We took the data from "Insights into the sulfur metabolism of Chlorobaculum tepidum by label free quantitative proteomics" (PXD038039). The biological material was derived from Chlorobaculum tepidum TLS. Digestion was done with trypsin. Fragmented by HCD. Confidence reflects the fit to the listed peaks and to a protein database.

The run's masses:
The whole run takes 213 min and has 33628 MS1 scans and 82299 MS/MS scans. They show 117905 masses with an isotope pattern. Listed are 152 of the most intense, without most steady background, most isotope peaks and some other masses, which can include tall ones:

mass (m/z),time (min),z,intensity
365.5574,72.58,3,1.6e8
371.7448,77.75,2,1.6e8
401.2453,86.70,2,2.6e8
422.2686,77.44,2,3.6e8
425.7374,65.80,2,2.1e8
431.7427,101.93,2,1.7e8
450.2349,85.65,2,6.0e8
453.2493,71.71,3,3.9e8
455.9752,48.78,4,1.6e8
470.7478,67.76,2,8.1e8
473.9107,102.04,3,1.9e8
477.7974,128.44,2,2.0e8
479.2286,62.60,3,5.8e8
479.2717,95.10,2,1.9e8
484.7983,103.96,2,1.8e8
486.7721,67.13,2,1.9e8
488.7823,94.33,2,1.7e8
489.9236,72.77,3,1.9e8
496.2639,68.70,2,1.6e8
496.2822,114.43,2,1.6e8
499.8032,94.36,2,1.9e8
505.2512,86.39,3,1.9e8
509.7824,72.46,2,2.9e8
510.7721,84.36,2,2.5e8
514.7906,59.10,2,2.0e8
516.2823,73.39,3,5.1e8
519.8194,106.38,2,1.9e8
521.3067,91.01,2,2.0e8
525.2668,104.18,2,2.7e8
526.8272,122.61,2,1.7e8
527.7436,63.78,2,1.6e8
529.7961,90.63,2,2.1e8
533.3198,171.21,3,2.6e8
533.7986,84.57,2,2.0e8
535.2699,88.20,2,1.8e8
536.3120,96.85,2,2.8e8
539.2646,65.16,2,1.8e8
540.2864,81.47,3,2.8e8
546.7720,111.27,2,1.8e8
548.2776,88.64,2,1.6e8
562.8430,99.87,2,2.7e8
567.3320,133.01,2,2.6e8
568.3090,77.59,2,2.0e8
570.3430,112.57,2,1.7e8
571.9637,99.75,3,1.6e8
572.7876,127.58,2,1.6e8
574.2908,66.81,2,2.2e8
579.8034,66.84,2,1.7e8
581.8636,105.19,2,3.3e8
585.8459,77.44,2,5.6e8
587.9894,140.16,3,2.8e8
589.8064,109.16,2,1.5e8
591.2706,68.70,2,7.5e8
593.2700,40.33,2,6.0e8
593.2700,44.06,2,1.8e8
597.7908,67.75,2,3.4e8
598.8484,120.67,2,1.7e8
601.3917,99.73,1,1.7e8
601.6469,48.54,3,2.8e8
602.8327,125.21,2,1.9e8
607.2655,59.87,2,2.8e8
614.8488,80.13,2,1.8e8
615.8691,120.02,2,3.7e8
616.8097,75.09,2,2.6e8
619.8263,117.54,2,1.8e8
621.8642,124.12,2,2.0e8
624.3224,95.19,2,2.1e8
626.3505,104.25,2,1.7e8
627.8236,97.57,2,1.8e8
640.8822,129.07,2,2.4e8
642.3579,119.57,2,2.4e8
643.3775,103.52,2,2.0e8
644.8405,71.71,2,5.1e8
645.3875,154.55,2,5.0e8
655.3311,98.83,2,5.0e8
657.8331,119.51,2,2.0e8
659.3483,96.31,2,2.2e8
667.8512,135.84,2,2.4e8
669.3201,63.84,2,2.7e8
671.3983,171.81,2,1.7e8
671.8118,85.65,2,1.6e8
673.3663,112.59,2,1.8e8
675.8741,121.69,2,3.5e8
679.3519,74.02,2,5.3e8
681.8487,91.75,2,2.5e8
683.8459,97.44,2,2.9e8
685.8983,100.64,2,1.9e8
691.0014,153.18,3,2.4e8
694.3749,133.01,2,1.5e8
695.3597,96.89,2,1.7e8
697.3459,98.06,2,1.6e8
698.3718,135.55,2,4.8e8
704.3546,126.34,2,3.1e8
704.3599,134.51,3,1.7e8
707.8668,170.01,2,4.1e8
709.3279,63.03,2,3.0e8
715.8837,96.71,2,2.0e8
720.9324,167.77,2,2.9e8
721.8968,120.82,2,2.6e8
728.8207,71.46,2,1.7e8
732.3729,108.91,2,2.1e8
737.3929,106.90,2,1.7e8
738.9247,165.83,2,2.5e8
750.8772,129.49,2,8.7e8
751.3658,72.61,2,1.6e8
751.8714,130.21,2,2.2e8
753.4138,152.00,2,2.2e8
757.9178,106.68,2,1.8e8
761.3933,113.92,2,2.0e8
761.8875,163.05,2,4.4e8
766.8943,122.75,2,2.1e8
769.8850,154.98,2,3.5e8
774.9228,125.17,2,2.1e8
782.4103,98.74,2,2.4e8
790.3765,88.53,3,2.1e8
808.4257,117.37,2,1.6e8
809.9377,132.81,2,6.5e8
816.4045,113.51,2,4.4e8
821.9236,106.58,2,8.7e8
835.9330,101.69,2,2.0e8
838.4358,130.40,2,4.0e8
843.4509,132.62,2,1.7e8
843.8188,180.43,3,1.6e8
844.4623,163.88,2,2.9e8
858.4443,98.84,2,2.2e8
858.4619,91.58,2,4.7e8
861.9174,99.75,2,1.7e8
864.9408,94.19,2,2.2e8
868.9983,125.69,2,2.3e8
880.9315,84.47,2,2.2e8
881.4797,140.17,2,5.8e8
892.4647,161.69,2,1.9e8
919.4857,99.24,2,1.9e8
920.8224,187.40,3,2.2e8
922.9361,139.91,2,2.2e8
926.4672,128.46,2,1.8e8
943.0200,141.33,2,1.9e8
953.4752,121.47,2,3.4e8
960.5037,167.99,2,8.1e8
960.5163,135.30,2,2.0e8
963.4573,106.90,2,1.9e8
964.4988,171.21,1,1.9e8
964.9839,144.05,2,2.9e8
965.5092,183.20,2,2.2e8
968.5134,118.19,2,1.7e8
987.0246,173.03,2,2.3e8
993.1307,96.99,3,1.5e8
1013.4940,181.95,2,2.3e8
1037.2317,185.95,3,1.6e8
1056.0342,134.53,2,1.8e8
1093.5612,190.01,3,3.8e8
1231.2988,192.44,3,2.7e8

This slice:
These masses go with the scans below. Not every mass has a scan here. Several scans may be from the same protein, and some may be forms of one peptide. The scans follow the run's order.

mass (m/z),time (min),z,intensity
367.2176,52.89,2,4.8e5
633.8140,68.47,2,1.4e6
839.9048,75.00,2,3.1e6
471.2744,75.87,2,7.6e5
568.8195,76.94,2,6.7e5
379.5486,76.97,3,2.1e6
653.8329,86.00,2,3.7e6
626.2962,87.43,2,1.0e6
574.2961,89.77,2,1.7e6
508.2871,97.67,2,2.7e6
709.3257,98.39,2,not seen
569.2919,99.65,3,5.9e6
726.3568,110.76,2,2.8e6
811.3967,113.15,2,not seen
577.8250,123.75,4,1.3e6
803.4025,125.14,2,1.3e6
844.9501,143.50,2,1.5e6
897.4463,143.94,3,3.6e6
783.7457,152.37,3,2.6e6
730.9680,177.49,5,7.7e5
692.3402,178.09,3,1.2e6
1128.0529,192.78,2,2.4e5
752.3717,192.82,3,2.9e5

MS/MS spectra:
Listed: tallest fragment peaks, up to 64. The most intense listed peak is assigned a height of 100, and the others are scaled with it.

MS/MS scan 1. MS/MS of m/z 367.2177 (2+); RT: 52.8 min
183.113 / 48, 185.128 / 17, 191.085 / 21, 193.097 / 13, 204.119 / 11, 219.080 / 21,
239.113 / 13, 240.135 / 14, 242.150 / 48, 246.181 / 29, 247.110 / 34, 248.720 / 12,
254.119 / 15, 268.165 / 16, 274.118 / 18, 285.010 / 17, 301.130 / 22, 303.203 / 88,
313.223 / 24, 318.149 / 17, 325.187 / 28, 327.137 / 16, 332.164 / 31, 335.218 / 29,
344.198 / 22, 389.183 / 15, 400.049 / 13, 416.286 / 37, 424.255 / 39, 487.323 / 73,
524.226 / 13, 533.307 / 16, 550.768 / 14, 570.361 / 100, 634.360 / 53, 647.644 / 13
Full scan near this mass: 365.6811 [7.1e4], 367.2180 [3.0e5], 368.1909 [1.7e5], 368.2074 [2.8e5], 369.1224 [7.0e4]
Proposed sequence: VM[+15.9949]ALGVK
Match confidence: 99%
From: Carotenoid isomerase, putative (CT0649, Q8KEN7)
Matched peaks:
m/z 183.11: b_2-CH4SO
m/z 242.15: int ALG
m/z 246.18: y_2
m/z 247.11: b_2
m/z 303.20: y_3
m/z 318.15: b_3
m/z 332.16: int M[+15.9949]AL
m/z 335.22: p-CH4SO++
m/z 389.18: int M[+15.9949]ALG
m/z 416.29: y_4
m/z 424.26: b_5-CH4SO
m/z 487.32: y_5
m/z 570.36: y_6-CH4SO
m/z 634.36: y_6

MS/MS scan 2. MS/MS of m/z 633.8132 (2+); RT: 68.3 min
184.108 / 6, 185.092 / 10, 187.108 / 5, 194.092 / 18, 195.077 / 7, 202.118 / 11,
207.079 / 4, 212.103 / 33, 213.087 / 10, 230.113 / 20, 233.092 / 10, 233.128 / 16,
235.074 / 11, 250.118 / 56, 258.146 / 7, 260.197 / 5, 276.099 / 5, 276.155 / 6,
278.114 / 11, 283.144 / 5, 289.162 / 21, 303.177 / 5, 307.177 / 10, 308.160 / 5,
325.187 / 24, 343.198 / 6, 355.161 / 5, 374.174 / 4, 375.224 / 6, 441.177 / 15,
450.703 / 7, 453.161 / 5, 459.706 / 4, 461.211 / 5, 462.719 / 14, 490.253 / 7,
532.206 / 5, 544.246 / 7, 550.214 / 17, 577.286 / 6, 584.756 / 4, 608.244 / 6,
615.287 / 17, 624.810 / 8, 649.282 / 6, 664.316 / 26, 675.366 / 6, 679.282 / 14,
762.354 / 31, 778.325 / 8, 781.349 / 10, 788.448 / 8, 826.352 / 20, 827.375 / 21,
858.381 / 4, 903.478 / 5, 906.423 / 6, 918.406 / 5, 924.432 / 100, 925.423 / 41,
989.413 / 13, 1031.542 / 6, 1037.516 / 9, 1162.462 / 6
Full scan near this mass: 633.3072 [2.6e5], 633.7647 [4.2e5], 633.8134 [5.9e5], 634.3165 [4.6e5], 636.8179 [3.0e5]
Proposed sequence: QTIPYSSDVEK
Match confidence: 99%
From: ATPase, ParA family (CT0883, Q8KE10)
Matched peaks:
m/z 202.12: a_2
m/z 212.10: b_2-H2O
m/z 213.09: b_2-NH3
m/z 230.11: b_2
m/z 258.15: y_2-H2O
m/z 276.16: y_2
m/z 325.19: b_3-H2O
m/z 343.20: b_3
m/z 375.22: y_3
m/z 453.16: int YSSD
m/z 462.72: y_8++
m/z 490.25: y_4
m/z 550.21: int PYSSD
m/z 577.29: y_5
m/z 624.81: p-H2O++
m/z 649.28: int PYSSDV
m/z 664.32: y_6
m/z 827.38: y_7
m/z 906.42: y_8-H2O
m/z 924.43: y_8
m/z 1037.52: y_9
Probably mixed in: NYYFAM[+15.9949]GDNR/2 at m/z 633.76, with b_2 278.11, y_2 289.16, b_3 441.18, y_4 461.21, y_5 608.24, y_6 679.28, y_7 826.35, y_8 989.41

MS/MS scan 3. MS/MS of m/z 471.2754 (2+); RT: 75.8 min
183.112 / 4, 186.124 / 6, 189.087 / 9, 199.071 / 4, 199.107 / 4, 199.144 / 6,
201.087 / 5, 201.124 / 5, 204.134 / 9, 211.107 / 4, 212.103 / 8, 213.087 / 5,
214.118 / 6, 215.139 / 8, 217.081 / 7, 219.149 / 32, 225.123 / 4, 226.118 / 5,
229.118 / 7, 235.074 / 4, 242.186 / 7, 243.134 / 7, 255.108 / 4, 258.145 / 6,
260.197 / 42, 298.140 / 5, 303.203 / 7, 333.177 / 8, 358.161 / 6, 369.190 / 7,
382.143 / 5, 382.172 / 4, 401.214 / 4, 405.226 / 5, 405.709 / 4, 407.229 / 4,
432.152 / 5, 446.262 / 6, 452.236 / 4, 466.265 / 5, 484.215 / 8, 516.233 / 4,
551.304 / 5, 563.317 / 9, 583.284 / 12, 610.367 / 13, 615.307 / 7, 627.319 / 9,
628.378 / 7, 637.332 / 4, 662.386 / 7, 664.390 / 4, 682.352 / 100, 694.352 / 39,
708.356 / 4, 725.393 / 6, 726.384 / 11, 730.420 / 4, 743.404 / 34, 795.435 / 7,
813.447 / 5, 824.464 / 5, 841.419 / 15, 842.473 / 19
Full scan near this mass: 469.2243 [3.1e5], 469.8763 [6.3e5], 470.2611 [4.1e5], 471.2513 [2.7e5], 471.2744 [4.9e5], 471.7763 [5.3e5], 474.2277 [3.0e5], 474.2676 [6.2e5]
Proposed sequence: [-17.0265]-QTREALIK
Match confidence: 90%
From: Inter-alpha-trypsin inhibitor heavy chain H4 (ITIH4, Q3T052, Bos taurus), a common contaminant
Matched peaks:
m/z 213.09: b_2
m/z 242.19: y_2-H2O
m/z 260.20: y_2
m/z 369.19: b_3
m/z 682.35: b_6
m/z 795.44: b_7
Probably mixed in: VFGGNYGVK/2 at m/z 470.75, with y_3 303.20, y_4 466.27, y_6 637.33, y_7 694.35, y_8 841.42

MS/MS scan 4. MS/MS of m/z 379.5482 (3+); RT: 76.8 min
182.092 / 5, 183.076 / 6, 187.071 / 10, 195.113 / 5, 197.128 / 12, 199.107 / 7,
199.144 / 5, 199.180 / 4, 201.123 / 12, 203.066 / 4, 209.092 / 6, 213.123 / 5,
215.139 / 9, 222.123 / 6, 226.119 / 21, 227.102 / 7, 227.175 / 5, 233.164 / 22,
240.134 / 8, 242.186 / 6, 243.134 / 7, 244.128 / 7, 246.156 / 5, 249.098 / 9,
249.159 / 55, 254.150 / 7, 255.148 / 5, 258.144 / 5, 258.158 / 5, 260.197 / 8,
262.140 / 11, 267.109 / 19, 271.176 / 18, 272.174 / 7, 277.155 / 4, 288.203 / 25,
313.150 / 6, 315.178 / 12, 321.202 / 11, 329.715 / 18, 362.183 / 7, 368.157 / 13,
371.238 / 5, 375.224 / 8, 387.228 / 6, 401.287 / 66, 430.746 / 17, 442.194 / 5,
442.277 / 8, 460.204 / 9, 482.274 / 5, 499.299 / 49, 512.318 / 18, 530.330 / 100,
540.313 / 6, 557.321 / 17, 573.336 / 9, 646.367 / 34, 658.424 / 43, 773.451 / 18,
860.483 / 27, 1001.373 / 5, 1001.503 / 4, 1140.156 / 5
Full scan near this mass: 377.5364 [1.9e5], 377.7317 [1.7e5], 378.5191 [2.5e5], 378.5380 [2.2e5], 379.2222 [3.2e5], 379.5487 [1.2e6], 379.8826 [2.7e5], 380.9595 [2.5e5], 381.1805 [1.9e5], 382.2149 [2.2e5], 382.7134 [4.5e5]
Proposed sequence: YISDKELLR
Match confidence: 99%
From: Carotenoid isomerase, putative (CT0649, Q8KEN7)
Matched peaks:
m/z 199.18: int LL-CO
m/z 201.12: int IS
m/z 203.07: int SD
m/z 215.14: int EL-CO
m/z 227.18: int LL
m/z 240.13: int KE-H2O
m/z 243.13: int EL
m/z 244.13: int DK
m/z 249.16: a_2
m/z 258.14: int KE
m/z 271.18: y_2-NH3
m/z 277.16: b_2
m/z 288.20: y_2
m/z 321.20: y_5-NH3++
m/z 329.72: y_5++
m/z 387.23: y_6++
m/z 401.29: y_3
m/z 430.75: y_7++
m/z 460.20: int SDKE
m/z 512.32: y_4-H2O
m/z 530.33: y_4
m/z 658.42: y_5
m/z 773.45: y_6
m/z 860.48: y_7

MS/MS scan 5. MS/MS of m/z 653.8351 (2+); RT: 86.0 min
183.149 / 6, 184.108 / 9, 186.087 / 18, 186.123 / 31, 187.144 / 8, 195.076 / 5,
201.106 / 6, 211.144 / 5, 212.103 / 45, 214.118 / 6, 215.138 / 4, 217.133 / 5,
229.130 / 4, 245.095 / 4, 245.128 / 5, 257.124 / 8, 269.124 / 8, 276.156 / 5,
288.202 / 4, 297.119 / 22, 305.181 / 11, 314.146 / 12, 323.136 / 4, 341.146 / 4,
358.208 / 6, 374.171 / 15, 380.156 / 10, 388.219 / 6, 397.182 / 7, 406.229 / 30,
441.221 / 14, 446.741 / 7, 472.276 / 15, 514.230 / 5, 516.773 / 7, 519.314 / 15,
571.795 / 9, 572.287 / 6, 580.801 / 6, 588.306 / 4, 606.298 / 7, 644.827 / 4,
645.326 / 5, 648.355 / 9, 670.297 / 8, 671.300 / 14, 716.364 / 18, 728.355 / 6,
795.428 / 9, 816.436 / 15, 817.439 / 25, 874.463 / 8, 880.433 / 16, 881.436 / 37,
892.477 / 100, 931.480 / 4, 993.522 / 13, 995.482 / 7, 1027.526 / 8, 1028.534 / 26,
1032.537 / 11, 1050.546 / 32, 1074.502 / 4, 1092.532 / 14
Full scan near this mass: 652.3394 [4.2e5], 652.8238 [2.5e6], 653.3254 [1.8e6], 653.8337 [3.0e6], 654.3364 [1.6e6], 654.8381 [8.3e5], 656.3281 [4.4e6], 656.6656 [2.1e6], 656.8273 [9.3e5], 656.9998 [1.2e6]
Proposed sequence: AGQGTPFEITGTK
Match confidence: 99%
From: Protein BatD (CT0061, Q8KGA7)
Matched peaks:
m/z 186.09: int GQ
m/z 187.14: int IT-CO
m/z 215.14: int IT
m/z 217.13: int PF-CO
m/z 229.13: a_3
m/z 245.13: int PF
m/z 257.12: b_3
m/z 297.12: b_4-NH3
m/z 305.18: y_3
m/z 314.15: b_4
m/z 374.17: int PFE
m/z 388.22: y_4-H2O
m/z 397.18: b_5-H2O
m/z 406.23: y_4
m/z 446.74: y_8++
m/z 516.77: y_10-H2O++
m/z 519.31: y_5
m/z 580.80: y_11-H2O++
m/z 588.31: int PFEIT
m/z 644.83: p-H2O++
m/z 645.33: p-NH3++
m/z 648.36: y_6
m/z 795.43: y_7
m/z 874.46: y_8-H2O
m/z 892.48: y_8
m/z 993.52: y_9
m/z 1032.54: y_10-H2O
m/z 1050.55: y_10

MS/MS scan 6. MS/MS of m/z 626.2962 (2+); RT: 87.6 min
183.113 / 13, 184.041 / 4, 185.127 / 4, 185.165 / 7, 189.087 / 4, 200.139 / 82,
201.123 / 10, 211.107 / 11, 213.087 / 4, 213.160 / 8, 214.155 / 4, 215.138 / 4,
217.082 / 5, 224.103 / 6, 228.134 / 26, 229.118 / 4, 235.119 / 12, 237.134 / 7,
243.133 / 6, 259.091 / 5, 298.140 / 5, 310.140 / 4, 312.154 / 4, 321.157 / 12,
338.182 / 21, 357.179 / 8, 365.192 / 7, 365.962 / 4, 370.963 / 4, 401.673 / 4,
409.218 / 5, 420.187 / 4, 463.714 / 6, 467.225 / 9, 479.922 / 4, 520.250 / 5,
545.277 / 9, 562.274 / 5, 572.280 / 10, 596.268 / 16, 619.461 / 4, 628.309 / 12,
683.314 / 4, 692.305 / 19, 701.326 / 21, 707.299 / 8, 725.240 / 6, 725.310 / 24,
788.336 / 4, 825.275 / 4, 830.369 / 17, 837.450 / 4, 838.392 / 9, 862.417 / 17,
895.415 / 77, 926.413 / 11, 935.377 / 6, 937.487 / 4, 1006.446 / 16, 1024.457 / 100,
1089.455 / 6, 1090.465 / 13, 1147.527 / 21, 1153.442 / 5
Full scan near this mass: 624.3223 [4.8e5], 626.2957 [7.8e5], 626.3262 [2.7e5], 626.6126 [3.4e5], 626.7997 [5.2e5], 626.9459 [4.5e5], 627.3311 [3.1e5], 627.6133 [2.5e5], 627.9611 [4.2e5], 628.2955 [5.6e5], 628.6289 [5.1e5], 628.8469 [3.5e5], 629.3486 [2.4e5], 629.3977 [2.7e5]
Proposed sequence: NLEGLEEEYR
Match confidence: 99%
From: ATPase, ParA family (CT0883, Q8KE10)
Matched peaks:
m/z 200.14: a_2
m/z 211.11: b_2-NH3
m/z 215.14: int LE-CO
m/z 228.13: b_2
m/z 243.13: int LE
m/z 259.09: int EE
m/z 321.16: y_2-NH3
m/z 338.18: y_2
m/z 357.18: b_3
m/z 467.23: y_3
m/z 596.27: y_4
m/z 707.30: y_5-H2O
m/z 725.31: y_5
m/z 838.39: y_6
m/z 895.42: y_7
m/z 1006.45: y_8-H2O
m/z 1024.46: y_8
Probably mixed in: DTQKAEDM[+15.9949]LEEYAYR/3 at m/z 626.61, with b_2 217.08, y_3 409.22, y_4 572.28, y_5 701.33, y_6 830.37, b_8 935.38

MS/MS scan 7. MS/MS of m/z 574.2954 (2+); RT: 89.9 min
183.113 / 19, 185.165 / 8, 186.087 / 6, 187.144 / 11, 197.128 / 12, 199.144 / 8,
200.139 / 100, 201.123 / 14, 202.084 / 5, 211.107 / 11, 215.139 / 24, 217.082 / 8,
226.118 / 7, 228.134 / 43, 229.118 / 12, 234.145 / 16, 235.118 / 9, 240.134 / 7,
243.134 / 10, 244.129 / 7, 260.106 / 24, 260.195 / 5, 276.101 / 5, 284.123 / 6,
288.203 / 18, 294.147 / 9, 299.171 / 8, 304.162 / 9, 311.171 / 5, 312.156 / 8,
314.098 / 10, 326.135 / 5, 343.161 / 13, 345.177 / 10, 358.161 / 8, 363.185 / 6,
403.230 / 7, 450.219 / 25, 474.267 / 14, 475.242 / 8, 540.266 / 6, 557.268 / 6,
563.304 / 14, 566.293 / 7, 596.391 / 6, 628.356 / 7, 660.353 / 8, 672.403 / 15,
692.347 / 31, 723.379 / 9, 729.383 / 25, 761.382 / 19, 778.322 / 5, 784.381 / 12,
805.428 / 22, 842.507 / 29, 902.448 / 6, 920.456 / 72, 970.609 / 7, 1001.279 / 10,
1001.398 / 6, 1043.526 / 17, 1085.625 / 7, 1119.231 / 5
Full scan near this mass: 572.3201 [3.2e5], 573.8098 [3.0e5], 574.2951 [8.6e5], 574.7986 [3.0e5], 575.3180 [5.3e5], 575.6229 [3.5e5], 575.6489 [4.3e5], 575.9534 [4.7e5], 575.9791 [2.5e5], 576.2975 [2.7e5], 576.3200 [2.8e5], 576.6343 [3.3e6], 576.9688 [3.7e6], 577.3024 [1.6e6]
Proposed sequence: NLDIELSESK
Match confidence: 99%
From: ATPase, ParA family (CT0883, Q8KE10)
Matched peaks:
m/z 183.11: int LS-H2O
m/z 200.14: a_2
m/z 201.12: int LS
m/z 211.11: b_2-NH3
m/z 215.14: int IE-CO
m/z 217.08: int SE
m/z 228.13: b_2
m/z 229.12: int LD
m/z 234.15: y_2
m/z 243.13: int IE
m/z 326.14: b_3-NH3
m/z 343.16: b_3
m/z 345.18: y_3-H2O
m/z 358.16: int DIE
m/z 363.19: y_3
m/z 450.22: y_4
m/z 563.30: y_5
m/z 692.35: y_6
m/z 805.43: y_7
m/z 902.45: y_8-H2O
m/z 920.46: y_8

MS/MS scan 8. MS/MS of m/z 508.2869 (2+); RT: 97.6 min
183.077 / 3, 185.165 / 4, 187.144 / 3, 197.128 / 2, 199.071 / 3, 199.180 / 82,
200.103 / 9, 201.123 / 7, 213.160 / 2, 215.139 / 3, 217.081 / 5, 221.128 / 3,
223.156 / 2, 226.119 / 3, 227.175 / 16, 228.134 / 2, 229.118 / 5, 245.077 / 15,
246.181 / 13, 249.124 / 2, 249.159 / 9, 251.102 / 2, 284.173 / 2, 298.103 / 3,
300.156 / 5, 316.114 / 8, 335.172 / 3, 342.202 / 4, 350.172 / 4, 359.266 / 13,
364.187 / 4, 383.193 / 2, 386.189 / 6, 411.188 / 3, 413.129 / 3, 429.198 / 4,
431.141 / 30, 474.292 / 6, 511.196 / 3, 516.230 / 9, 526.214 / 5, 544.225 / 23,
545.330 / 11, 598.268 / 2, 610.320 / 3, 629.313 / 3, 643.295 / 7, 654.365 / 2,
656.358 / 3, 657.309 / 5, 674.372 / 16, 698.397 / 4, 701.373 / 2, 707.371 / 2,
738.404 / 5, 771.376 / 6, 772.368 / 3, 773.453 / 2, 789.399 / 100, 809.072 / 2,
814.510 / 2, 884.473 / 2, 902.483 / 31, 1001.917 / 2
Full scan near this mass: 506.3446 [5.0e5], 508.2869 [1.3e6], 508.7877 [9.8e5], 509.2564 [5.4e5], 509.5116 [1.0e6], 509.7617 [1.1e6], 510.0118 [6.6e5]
Proposed sequence: LLDEADLVK
Match confidence: 99%
From: Protein BatD (CT0061, Q8KGA7)
Matched peaks:
m/z 185.17: int LV-CO
m/z 199.18: a_2
m/z 201.12: int LD-CO
m/z 213.16: int LV
m/z 217.08: int DE-CO
m/z 227.18: b_2
m/z 229.12: int LD
m/z 245.08: int DE
m/z 246.18: y_2
m/z 298.10: int DEA-H2O
m/z 300.16: int ADL
m/z 316.11: int DEA
m/z 342.20: b_3
m/z 359.27: y_3
m/z 429.20: int LDEA
m/z 431.14: int DEAD
m/z 474.29: y_4
m/z 545.33: y_5
m/z 629.31: a_6
m/z 656.36: y_6-H2O
m/z 657.31: b_6
m/z 674.37: y_6
m/z 772.37: y_7-NH3
m/z 789.40: y_7
m/z 884.47: y_8-H2O
m/z 902.48: y_8

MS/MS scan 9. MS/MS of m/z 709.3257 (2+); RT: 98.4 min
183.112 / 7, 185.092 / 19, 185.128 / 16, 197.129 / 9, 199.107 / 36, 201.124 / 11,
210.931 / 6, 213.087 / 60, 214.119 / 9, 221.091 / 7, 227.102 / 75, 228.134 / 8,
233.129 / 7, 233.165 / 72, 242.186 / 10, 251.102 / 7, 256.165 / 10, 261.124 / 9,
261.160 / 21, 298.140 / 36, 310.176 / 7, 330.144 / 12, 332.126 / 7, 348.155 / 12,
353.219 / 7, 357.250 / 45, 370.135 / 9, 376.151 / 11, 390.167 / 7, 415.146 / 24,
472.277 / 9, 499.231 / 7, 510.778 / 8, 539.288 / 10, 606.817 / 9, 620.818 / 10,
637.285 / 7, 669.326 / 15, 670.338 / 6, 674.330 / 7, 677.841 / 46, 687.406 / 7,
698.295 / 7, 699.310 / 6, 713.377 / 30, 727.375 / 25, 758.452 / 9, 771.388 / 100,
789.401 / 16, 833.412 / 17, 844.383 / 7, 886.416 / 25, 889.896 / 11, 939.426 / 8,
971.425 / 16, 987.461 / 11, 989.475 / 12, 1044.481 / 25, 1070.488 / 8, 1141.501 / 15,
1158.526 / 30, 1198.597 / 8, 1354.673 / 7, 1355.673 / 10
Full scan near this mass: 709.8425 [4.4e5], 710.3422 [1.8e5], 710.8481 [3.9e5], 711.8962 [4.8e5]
Proposed sequence: unidentified
Several fragments fit a peptide of similar m/z: FLNGTDPSDDPLK/2 at m/z 709.84, with b_2 261.16, y_3 357.25, y_4 472.28, y_7 771.39, y_8 886.42, y_9 987.46, y_10 1044.48, y_11 1158.53

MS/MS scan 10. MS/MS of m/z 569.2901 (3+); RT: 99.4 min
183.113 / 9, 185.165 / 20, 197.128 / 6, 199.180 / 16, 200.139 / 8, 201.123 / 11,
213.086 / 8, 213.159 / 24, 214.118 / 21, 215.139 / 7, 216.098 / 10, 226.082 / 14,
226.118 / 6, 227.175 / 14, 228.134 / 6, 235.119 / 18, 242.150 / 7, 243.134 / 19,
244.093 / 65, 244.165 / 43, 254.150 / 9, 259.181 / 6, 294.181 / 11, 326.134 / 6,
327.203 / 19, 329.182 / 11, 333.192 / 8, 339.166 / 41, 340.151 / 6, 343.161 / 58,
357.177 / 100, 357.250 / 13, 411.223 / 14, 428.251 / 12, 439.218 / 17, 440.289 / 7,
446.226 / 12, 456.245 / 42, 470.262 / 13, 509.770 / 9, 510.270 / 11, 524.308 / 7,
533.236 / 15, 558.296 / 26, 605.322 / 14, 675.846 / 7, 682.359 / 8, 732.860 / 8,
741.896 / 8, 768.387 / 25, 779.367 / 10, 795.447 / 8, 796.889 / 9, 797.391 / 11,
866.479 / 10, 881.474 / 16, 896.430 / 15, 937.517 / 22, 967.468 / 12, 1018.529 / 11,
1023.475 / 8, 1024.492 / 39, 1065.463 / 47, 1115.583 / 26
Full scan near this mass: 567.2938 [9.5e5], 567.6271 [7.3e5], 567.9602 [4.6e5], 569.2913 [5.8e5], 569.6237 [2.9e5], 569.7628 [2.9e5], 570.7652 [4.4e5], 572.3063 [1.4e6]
Proposed sequence: ADAVREATFQMELPK
Match confidence: 60%
From: Inter-alpha-trypsin inhibitor heavy chain H4 (ITIH4, Q3T052, Bos taurus), a common contaminant, if the peptide is right
Matched peaks:
m/z 244.17: y_2
m/z 329.18: a_4
m/z 339.17: b_4-H2O
m/z 357.18: b_4
m/z 357.25: y_3
m/z 797.39: b_8-NH3

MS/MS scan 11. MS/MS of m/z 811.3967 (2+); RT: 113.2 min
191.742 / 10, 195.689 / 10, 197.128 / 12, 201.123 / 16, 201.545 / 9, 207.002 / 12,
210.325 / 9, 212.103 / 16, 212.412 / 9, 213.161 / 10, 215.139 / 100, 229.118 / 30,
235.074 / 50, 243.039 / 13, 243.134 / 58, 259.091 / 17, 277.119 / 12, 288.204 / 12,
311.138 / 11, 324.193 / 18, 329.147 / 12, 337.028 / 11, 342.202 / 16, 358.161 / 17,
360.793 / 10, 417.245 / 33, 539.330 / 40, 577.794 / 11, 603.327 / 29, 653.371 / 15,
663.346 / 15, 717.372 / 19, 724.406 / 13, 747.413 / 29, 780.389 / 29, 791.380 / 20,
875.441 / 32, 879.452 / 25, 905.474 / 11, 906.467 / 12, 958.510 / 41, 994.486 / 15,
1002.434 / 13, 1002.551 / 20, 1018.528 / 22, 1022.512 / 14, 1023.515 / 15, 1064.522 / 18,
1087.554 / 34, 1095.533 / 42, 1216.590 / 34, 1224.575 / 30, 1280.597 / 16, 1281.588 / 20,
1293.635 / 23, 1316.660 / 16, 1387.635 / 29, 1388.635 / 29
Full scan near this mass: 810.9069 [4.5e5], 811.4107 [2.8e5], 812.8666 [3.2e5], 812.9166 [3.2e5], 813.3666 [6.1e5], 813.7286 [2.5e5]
Proposed sequence: EIVEEFSANPAM[+15.9949]LR
Match confidence: 99%
From: ATPase, ParA family (CT0883, Q8KE10)
Matched peaks:
m/z 215.14: a_2
m/z 243.13: b_2
m/z 288.20: y_2
m/z 324.19: b_3-H2O
m/z 342.20: b_3
m/z 358.16: int VEE
m/z 539.33: y_5-CH4SO
m/z 603.33: y_5
m/z 653.37: y_6-CH4SO
m/z 717.37: y_6
m/z 724.41: y_7-CH4SO
m/z 875.44: y_8
m/z 958.51: y_9-CH4SO
m/z 1002.43: b_9-NH3
m/z 1022.51: y_9
m/z 1023.52: y_9 13C
m/z 1087.55: y_10-CH4SO
m/z 1216.59: y_11-CH4SO
m/z 1280.60: y_11

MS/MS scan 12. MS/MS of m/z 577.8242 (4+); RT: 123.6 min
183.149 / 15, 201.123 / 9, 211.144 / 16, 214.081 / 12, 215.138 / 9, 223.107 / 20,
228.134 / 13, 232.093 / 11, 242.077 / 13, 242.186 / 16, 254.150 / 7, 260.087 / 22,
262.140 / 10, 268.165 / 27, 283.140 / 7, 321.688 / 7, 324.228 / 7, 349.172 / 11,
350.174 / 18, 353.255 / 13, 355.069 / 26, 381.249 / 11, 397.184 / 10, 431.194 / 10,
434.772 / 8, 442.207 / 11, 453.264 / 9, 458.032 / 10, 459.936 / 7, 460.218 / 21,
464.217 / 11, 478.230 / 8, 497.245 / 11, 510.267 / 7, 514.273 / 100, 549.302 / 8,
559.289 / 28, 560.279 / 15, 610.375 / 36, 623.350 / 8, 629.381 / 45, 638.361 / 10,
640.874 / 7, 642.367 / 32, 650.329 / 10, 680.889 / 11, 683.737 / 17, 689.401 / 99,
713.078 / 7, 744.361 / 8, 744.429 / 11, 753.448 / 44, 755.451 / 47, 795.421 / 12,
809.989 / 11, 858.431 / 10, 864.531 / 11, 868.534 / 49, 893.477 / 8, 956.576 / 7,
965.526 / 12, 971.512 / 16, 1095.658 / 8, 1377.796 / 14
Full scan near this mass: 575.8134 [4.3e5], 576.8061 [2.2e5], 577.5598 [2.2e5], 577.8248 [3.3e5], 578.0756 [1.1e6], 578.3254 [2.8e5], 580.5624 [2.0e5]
Proposed sequence: DGSYGPLLKPGQNILLKPQNR
Match confidence: 99%
From: Carotenoid isomerase, putative (CT0649, Q8KEN7)
Matched peaks:
m/z 183.15: int PL-CO
m/z 211.14: int PL
m/z 228.13: int NI
m/z 232.09: a_3
m/z 242.08: b_3-H2O
m/z 242.19: int LK
m/z 260.09: b_3
m/z 268.17: int GPL
m/z 283.14: int PGQ
m/z 321.69: y_5++
m/z 324.23: int PLL
m/z 381.25: int GPLL
m/z 397.18: int PGQN
m/z 434.77: y_7++
m/z 459.94: y_12+++
m/z 497.25: y_4-NH3
m/z 510.27: int PGQNI
m/z 514.27: y_4
m/z 610.38: y_16+++
m/z 623.35: int PGQNIL
m/z 629.38: y_17+++
m/z 640.87: y_11++
m/z 642.37: y_5
m/z 680.89: y_12-NH3++
m/z 683.74: y_18+++
m/z 689.40: y_12++
m/z 753.45: y_13++
m/z 755.45: y_6
m/z 809.99: y_14++
m/z 868.53: y_7
m/z 1095.66: y_9
m/z 1377.80: y_12

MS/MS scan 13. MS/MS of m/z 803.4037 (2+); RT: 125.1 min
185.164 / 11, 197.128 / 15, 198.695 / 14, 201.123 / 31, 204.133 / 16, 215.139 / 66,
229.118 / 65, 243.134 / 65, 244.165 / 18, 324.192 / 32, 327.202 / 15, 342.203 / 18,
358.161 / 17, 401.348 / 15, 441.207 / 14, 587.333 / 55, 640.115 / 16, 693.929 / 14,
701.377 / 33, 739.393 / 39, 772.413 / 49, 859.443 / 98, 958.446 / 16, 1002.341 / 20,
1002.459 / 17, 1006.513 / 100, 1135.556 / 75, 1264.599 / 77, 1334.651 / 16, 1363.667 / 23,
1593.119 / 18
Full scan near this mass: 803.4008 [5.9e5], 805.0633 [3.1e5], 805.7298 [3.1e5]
Against scan 11, this peptide measures about 15.99 Da lighter. Recurring here: scan 11's b_2 and b_3. Shifted by that mass: that scan's y_5 to 587.33, y_6 to 701.38, y_8 to 859.44, y_9 to 1006.51, y_11 to 1264.60.
Proposed sequence: EIVEEFSANPAMLR
Match confidence: 99%
From: ATPase, ParA family (CT0883, Q8KE10)
Matched peaks:
m/z 201.12: int VE-CO
m/z 215.14: a_2
m/z 229.12: int VE
m/z 243.13: b_2
m/z 324.19: b_3-H2O
m/z 342.20: b_3
m/z 358.16: int VEE
m/z 587.33: y_5
m/z 701.38: y_6
m/z 772.41: y_7
m/z 859.44: y_8
m/z 1006.51: y_9
m/z 1135.56: y_10
m/z 1264.60: y_11
m/z 1363.67: y_12

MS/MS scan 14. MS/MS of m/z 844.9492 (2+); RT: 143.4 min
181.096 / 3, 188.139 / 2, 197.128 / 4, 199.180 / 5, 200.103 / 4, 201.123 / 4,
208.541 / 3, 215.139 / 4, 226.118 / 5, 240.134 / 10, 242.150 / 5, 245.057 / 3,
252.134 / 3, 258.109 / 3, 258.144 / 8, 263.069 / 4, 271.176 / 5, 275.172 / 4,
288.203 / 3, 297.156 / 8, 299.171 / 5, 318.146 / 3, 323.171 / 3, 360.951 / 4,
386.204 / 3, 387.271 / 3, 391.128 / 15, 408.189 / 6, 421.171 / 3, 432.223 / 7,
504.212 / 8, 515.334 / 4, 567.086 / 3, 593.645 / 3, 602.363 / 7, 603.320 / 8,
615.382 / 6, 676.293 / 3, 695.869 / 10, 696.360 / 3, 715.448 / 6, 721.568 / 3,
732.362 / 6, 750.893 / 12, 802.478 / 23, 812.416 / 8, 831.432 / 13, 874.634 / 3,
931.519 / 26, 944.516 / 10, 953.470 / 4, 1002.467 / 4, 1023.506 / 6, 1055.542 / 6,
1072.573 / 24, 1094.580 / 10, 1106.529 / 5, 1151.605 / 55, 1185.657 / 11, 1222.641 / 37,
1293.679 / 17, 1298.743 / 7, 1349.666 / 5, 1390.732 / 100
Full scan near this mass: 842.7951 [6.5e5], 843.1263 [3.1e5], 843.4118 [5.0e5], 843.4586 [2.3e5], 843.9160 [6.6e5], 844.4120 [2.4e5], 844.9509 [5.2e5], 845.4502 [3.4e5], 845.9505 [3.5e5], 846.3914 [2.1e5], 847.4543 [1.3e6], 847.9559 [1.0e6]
Proposed sequence: GLQPAAGYESLSNILR
Match confidence: 99%
From: Protein BatD (CT0061, Q8KGA7)
Matched peaks:
m/z 200.10: int AAG
m/z 201.12: int SL
m/z 226.12: int QP
m/z 240.13: int PAA
m/z 242.15: int LQ
m/z 271.18: a_3
m/z 288.20: y_2
m/z 297.16: int QPA
m/z 299.17: b_3
m/z 421.17: int AGYE
m/z 515.33: y_4
m/z 602.36: y_5
m/z 695.87: y_13++
m/z 715.45: y_6
m/z 750.89: y_14-H2O++
m/z 802.48: y_7
m/z 931.52: y_8
m/z 1094.58: y_9
m/z 1151.61: y_10
m/z 1222.64: y_11
m/z 1293.68: y_12
m/z 1390.73: y_13

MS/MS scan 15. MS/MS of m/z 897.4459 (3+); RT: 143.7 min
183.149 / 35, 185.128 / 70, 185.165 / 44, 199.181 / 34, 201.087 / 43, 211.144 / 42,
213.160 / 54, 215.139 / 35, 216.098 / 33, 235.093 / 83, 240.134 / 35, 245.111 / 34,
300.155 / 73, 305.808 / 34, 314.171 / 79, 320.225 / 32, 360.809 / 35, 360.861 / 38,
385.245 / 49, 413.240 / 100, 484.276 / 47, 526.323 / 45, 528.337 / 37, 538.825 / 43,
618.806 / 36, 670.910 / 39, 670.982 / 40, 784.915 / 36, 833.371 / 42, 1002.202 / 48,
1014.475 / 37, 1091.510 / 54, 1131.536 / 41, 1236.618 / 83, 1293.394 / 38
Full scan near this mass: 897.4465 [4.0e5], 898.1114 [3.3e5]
Proposed sequence: IAEVLVATAAEAETTEKEPLMEQSE isolated at M+1
Match confidence: 90%
From: Protein BatD (CT0061, Q8KGA7)
Matched peaks:
m/z 185.13: b_2
m/z 235.09: y_2
m/z 300.16: int AEV
m/z 314.17: b_3
m/z 385.25: a_4
m/z 413.24: b_4
m/z 526.32: b_5
m/z 833.37: y_7

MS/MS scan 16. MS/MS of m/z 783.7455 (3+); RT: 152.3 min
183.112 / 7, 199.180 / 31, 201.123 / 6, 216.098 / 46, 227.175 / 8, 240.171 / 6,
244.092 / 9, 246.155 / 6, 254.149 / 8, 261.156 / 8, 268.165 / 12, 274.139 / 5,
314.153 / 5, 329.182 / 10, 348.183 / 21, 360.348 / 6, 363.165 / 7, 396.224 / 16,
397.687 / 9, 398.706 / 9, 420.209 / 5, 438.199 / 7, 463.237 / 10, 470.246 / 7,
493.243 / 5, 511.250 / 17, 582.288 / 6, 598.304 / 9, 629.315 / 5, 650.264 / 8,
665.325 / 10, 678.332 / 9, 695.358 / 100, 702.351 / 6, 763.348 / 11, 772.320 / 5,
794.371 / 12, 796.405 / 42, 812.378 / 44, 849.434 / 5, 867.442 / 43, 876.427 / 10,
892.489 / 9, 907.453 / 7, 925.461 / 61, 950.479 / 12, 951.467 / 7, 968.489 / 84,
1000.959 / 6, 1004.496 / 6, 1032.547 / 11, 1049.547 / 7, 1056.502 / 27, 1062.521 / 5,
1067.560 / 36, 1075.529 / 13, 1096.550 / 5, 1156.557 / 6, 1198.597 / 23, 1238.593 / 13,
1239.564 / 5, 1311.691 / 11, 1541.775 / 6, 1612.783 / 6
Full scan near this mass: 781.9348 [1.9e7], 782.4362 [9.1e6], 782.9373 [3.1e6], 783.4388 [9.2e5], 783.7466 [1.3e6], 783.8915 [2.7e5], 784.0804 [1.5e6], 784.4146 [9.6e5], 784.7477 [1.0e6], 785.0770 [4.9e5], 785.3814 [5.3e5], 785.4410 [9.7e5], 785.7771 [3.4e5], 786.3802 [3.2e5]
Proposed sequence: LLPGIQDATELMVTATPQSHAR
Match confidence: 99%
From: Carotenoid isomerase, putative (CT0649, Q8KEN7)
Matched peaks:
m/z 183.11: int VT-H2O
m/z 199.18: a_2
m/z 201.12: int VT
m/z 216.10: int QS
m/z 227.18: b_2
m/z 244.09: int QD
m/z 246.16: y_2
m/z 268.17: int LPG
m/z 274.14: int TAT
m/z 348.18: y_6++
m/z 396.22: int PGIQ
m/z 398.71: y_7++
m/z 470.25: y_4
m/z 511.25: int PGIQD
m/z 582.29: int PGIQDA
m/z 598.30: y_5
m/z 678.33: y_6-NH3
m/z 695.36: y_6
m/z 796.41: y_7
m/z 849.43: y_8-H2O
m/z 867.44: y_8
m/z 950.48: y_9-H2O
m/z 951.47: y_9-NH3
m/z 968.49: y_9
m/z 1004.50: y_19-H2O++
m/z 1049.55: y_10-H2O
m/z 1067.56: y_10
m/z 1198.60: y_11
m/z 1311.69: y_12
m/z 1541.78: y_14

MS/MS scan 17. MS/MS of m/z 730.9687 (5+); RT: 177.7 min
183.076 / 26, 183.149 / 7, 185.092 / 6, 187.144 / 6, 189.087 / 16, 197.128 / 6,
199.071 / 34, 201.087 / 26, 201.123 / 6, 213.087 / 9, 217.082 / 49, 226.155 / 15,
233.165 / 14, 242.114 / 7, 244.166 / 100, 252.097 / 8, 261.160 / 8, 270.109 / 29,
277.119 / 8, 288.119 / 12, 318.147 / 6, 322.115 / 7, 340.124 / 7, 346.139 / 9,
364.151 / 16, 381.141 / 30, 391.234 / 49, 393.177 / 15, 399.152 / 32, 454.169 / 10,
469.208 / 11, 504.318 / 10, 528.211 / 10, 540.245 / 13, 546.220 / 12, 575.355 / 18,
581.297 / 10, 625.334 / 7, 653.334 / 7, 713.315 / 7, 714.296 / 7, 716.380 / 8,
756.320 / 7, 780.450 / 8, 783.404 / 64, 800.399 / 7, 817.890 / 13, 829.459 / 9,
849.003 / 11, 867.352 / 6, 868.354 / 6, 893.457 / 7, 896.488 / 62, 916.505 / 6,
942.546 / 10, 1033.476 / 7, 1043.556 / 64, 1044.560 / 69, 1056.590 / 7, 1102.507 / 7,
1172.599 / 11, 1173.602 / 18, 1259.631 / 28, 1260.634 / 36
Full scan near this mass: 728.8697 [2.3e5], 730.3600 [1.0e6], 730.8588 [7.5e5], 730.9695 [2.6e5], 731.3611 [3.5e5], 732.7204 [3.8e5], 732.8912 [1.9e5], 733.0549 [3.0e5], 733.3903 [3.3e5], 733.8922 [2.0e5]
Proposed sequence: LGIAVETIPDPVQIHYHMPGGFDVPAWFDRDR isolated at M+2
Match confidence: 60%
From: Carotenoid isomerase, putative (CT0649, Q8KEN7), if the peptide is right
Matched peaks:
m/z 581.30: y_9++
m/z 817.89: y_14++
m/z 1033.48: y_17++

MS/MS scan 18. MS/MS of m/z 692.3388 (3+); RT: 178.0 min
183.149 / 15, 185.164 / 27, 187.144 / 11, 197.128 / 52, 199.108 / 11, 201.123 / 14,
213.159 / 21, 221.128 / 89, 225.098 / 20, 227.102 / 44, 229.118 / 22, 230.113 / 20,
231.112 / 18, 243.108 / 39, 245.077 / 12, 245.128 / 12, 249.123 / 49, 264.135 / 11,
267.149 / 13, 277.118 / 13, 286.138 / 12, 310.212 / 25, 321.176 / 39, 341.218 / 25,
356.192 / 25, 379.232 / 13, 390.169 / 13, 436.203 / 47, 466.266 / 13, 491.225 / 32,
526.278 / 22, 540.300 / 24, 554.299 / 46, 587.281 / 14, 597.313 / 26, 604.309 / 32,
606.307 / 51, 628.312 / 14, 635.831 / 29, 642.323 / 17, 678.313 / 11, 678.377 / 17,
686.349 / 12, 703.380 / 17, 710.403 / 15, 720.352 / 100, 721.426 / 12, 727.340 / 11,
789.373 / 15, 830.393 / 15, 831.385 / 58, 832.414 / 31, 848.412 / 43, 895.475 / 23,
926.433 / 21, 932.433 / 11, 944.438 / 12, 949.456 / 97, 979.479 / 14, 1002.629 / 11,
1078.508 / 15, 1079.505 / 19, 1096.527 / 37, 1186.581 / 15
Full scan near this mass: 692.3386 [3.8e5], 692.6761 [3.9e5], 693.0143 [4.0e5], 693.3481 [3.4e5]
Proposed sequence: TFNQLVEFFTQNGLDSSK
Match confidence: 99%
From: ATPase, ParA family (CT0883, Q8KE10)
Matched peaks:
m/z 185.16: int LV-CO
m/z 201.12: int VE-CO
m/z 213.16: int LV
m/z 221.13: a_2
m/z 229.12: int VE
m/z 230.11: int TQ
m/z 231.11: b_2-H2O
m/z 243.11: int NQ
m/z 249.12: b_2
m/z 277.12: int EF
m/z 286.14: int GLD
m/z 321.18: y_3
m/z 341.22: int QLV
m/z 356.19: int NQL
m/z 436.20: y_4
m/z 491.23: b_4
m/z 587.28: b_5-NH3
m/z 604.31: b_5
m/z 606.31: y_6
m/z 678.31: y_12-NH3++
m/z 703.38: b_6
m/z 720.35: y_7
m/z 830.39: y_8-H2O
m/z 831.39: y_8-NH3
m/z 832.41: b_7
m/z 848.41: y_8
m/z 932.43: y_9-NH3
m/z 949.46: y_9
m/z 979.48: b_8
m/z 1078.51: y_10-H2O
m/z 1079.51: y_10-NH3
m/z 1096.53: y_10

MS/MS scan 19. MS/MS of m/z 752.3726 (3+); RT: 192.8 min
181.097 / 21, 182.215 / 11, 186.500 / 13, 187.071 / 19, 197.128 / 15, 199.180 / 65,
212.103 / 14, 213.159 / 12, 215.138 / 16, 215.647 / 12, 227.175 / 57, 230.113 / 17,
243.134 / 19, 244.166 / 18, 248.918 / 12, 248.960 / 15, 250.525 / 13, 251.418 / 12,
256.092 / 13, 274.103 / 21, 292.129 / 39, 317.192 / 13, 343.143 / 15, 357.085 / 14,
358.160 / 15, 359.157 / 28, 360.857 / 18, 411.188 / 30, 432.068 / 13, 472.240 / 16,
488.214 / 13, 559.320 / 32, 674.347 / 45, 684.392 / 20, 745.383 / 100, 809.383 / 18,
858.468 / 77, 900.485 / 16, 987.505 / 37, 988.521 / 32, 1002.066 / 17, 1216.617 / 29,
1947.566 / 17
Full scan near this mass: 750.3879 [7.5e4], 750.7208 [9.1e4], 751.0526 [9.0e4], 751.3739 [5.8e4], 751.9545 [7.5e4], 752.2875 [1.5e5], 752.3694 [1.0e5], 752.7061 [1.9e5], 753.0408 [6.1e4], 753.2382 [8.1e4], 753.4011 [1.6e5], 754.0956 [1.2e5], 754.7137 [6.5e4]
Proposed sequence: YQFGALEMVTQEIADELAAR
Match confidence: 90%
From: Protein BatD (CT0061, Q8KGA7)
Matched peaks:
m/z 292.13: b_2
m/z 317.19: y_3
m/z 358.16: int DEL
m/z 359.16: int TQE
m/z 472.24: int TQEI
m/z 559.32: y_5
m/z 674.35: y_6
m/z 745.38: y_7
m/z 809.38: b_7
m/z 858.47: y_8
m/z 987.51: y_9
m/z 1216.62: y_11

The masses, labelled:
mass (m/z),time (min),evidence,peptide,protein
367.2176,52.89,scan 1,VM[+15.9949]ALGVK,"Carotenoid isomerase, putative (Q8KEN7)"
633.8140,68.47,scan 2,QTIPYSSDVEK,"ATPase, ParA family (Q8KE10)"
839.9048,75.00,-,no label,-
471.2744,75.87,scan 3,[-17.0265]-QTREALIK,"ITIH4 of Bos taurus, a contaminant"
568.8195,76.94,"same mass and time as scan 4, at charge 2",YISDKELLR,"Carotenoid isomerase, putative (Q8KEN7)"
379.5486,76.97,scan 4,YISDKELLR,"Carotenoid isomerase, putative (Q8KEN7)"
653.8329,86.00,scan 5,AGQGTPFEITGTK,Protein BatD (Q8KGA7)
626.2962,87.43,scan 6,NLEGLEEEYR,"ATPase, ParA family (Q8KE10)"
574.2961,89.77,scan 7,NLDIELSESK,"ATPase, ParA family (Q8KE10)"
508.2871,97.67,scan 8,LLDEADLVK,Protein BatD (Q8KGA7)
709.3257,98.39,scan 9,no label,-
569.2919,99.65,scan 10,ADAVREATFQMELPK (uncertain),"ITIH4 of Bos taurus, a contaminant, if the peptide is right"
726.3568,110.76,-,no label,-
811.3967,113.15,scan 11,EIVEEFSANPAM[+15.9949]LR,"ATPase, ParA family (Q8KE10)"
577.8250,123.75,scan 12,DGSYGPLLKPGQNILLKPQNR,"Carotenoid isomerase, putative (Q8KEN7)"
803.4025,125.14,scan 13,EIVEEFSANPAMLR,"ATPase, ParA family (Q8KE10)"
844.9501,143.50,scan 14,GLQPAAGYESLSNILR,Protein BatD (Q8KGA7)
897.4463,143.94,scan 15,IAEVLVATAAEAETTEKEPLMEQSE isolated at M+1,Protein BatD (Q8KGA7)
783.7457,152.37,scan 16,LLPGIQDATELMVTATPQSHAR,"Carotenoid isomerase, putative (Q8KEN7)"
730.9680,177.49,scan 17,LGIAVETIPDPVQIHYHMPGGFDVPAWFDRDR isolated at M+2 (uncertain),"Carotenoid isomerase, putative (Q8KEN7), if the peptide is right"
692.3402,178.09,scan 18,TFNQLVEFFTQNGLDSSK,"ATPase, ParA family (Q8KE10)"
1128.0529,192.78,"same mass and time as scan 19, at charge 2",YQFGALEMVTQEIADELAAR,Protein BatD (Q8KGA7)
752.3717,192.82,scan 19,YQFGALEMVTQEIADELAAR,Protein BatD (Q8KGA7)

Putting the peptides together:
- Scans 1, 4, 12 and 16: 4 peptides of Carotenoid isomerase, putative (CT0649, Q8KEN7). These scans cover residues 165-171, 183-191, 409-430 and 436-456 of its 500 residues. Scan 17 may belong here too.
- Scans 2, 6, 7, 11, 13 and 18: 5 peptides of ATPase, ParA family (CT0883, Q8KE10). These scans cover residues 91-100, 109-118, 155-172 and 189-213 of its 247 residues.
- Scans 5, 8, 14, 15 and 19: 5 peptides of Protein BatD (CT0061, Q8KGA7). These scans cover residues 72-84, 217-232, 239-258, 269-277 and 294-318 of its 318 residues.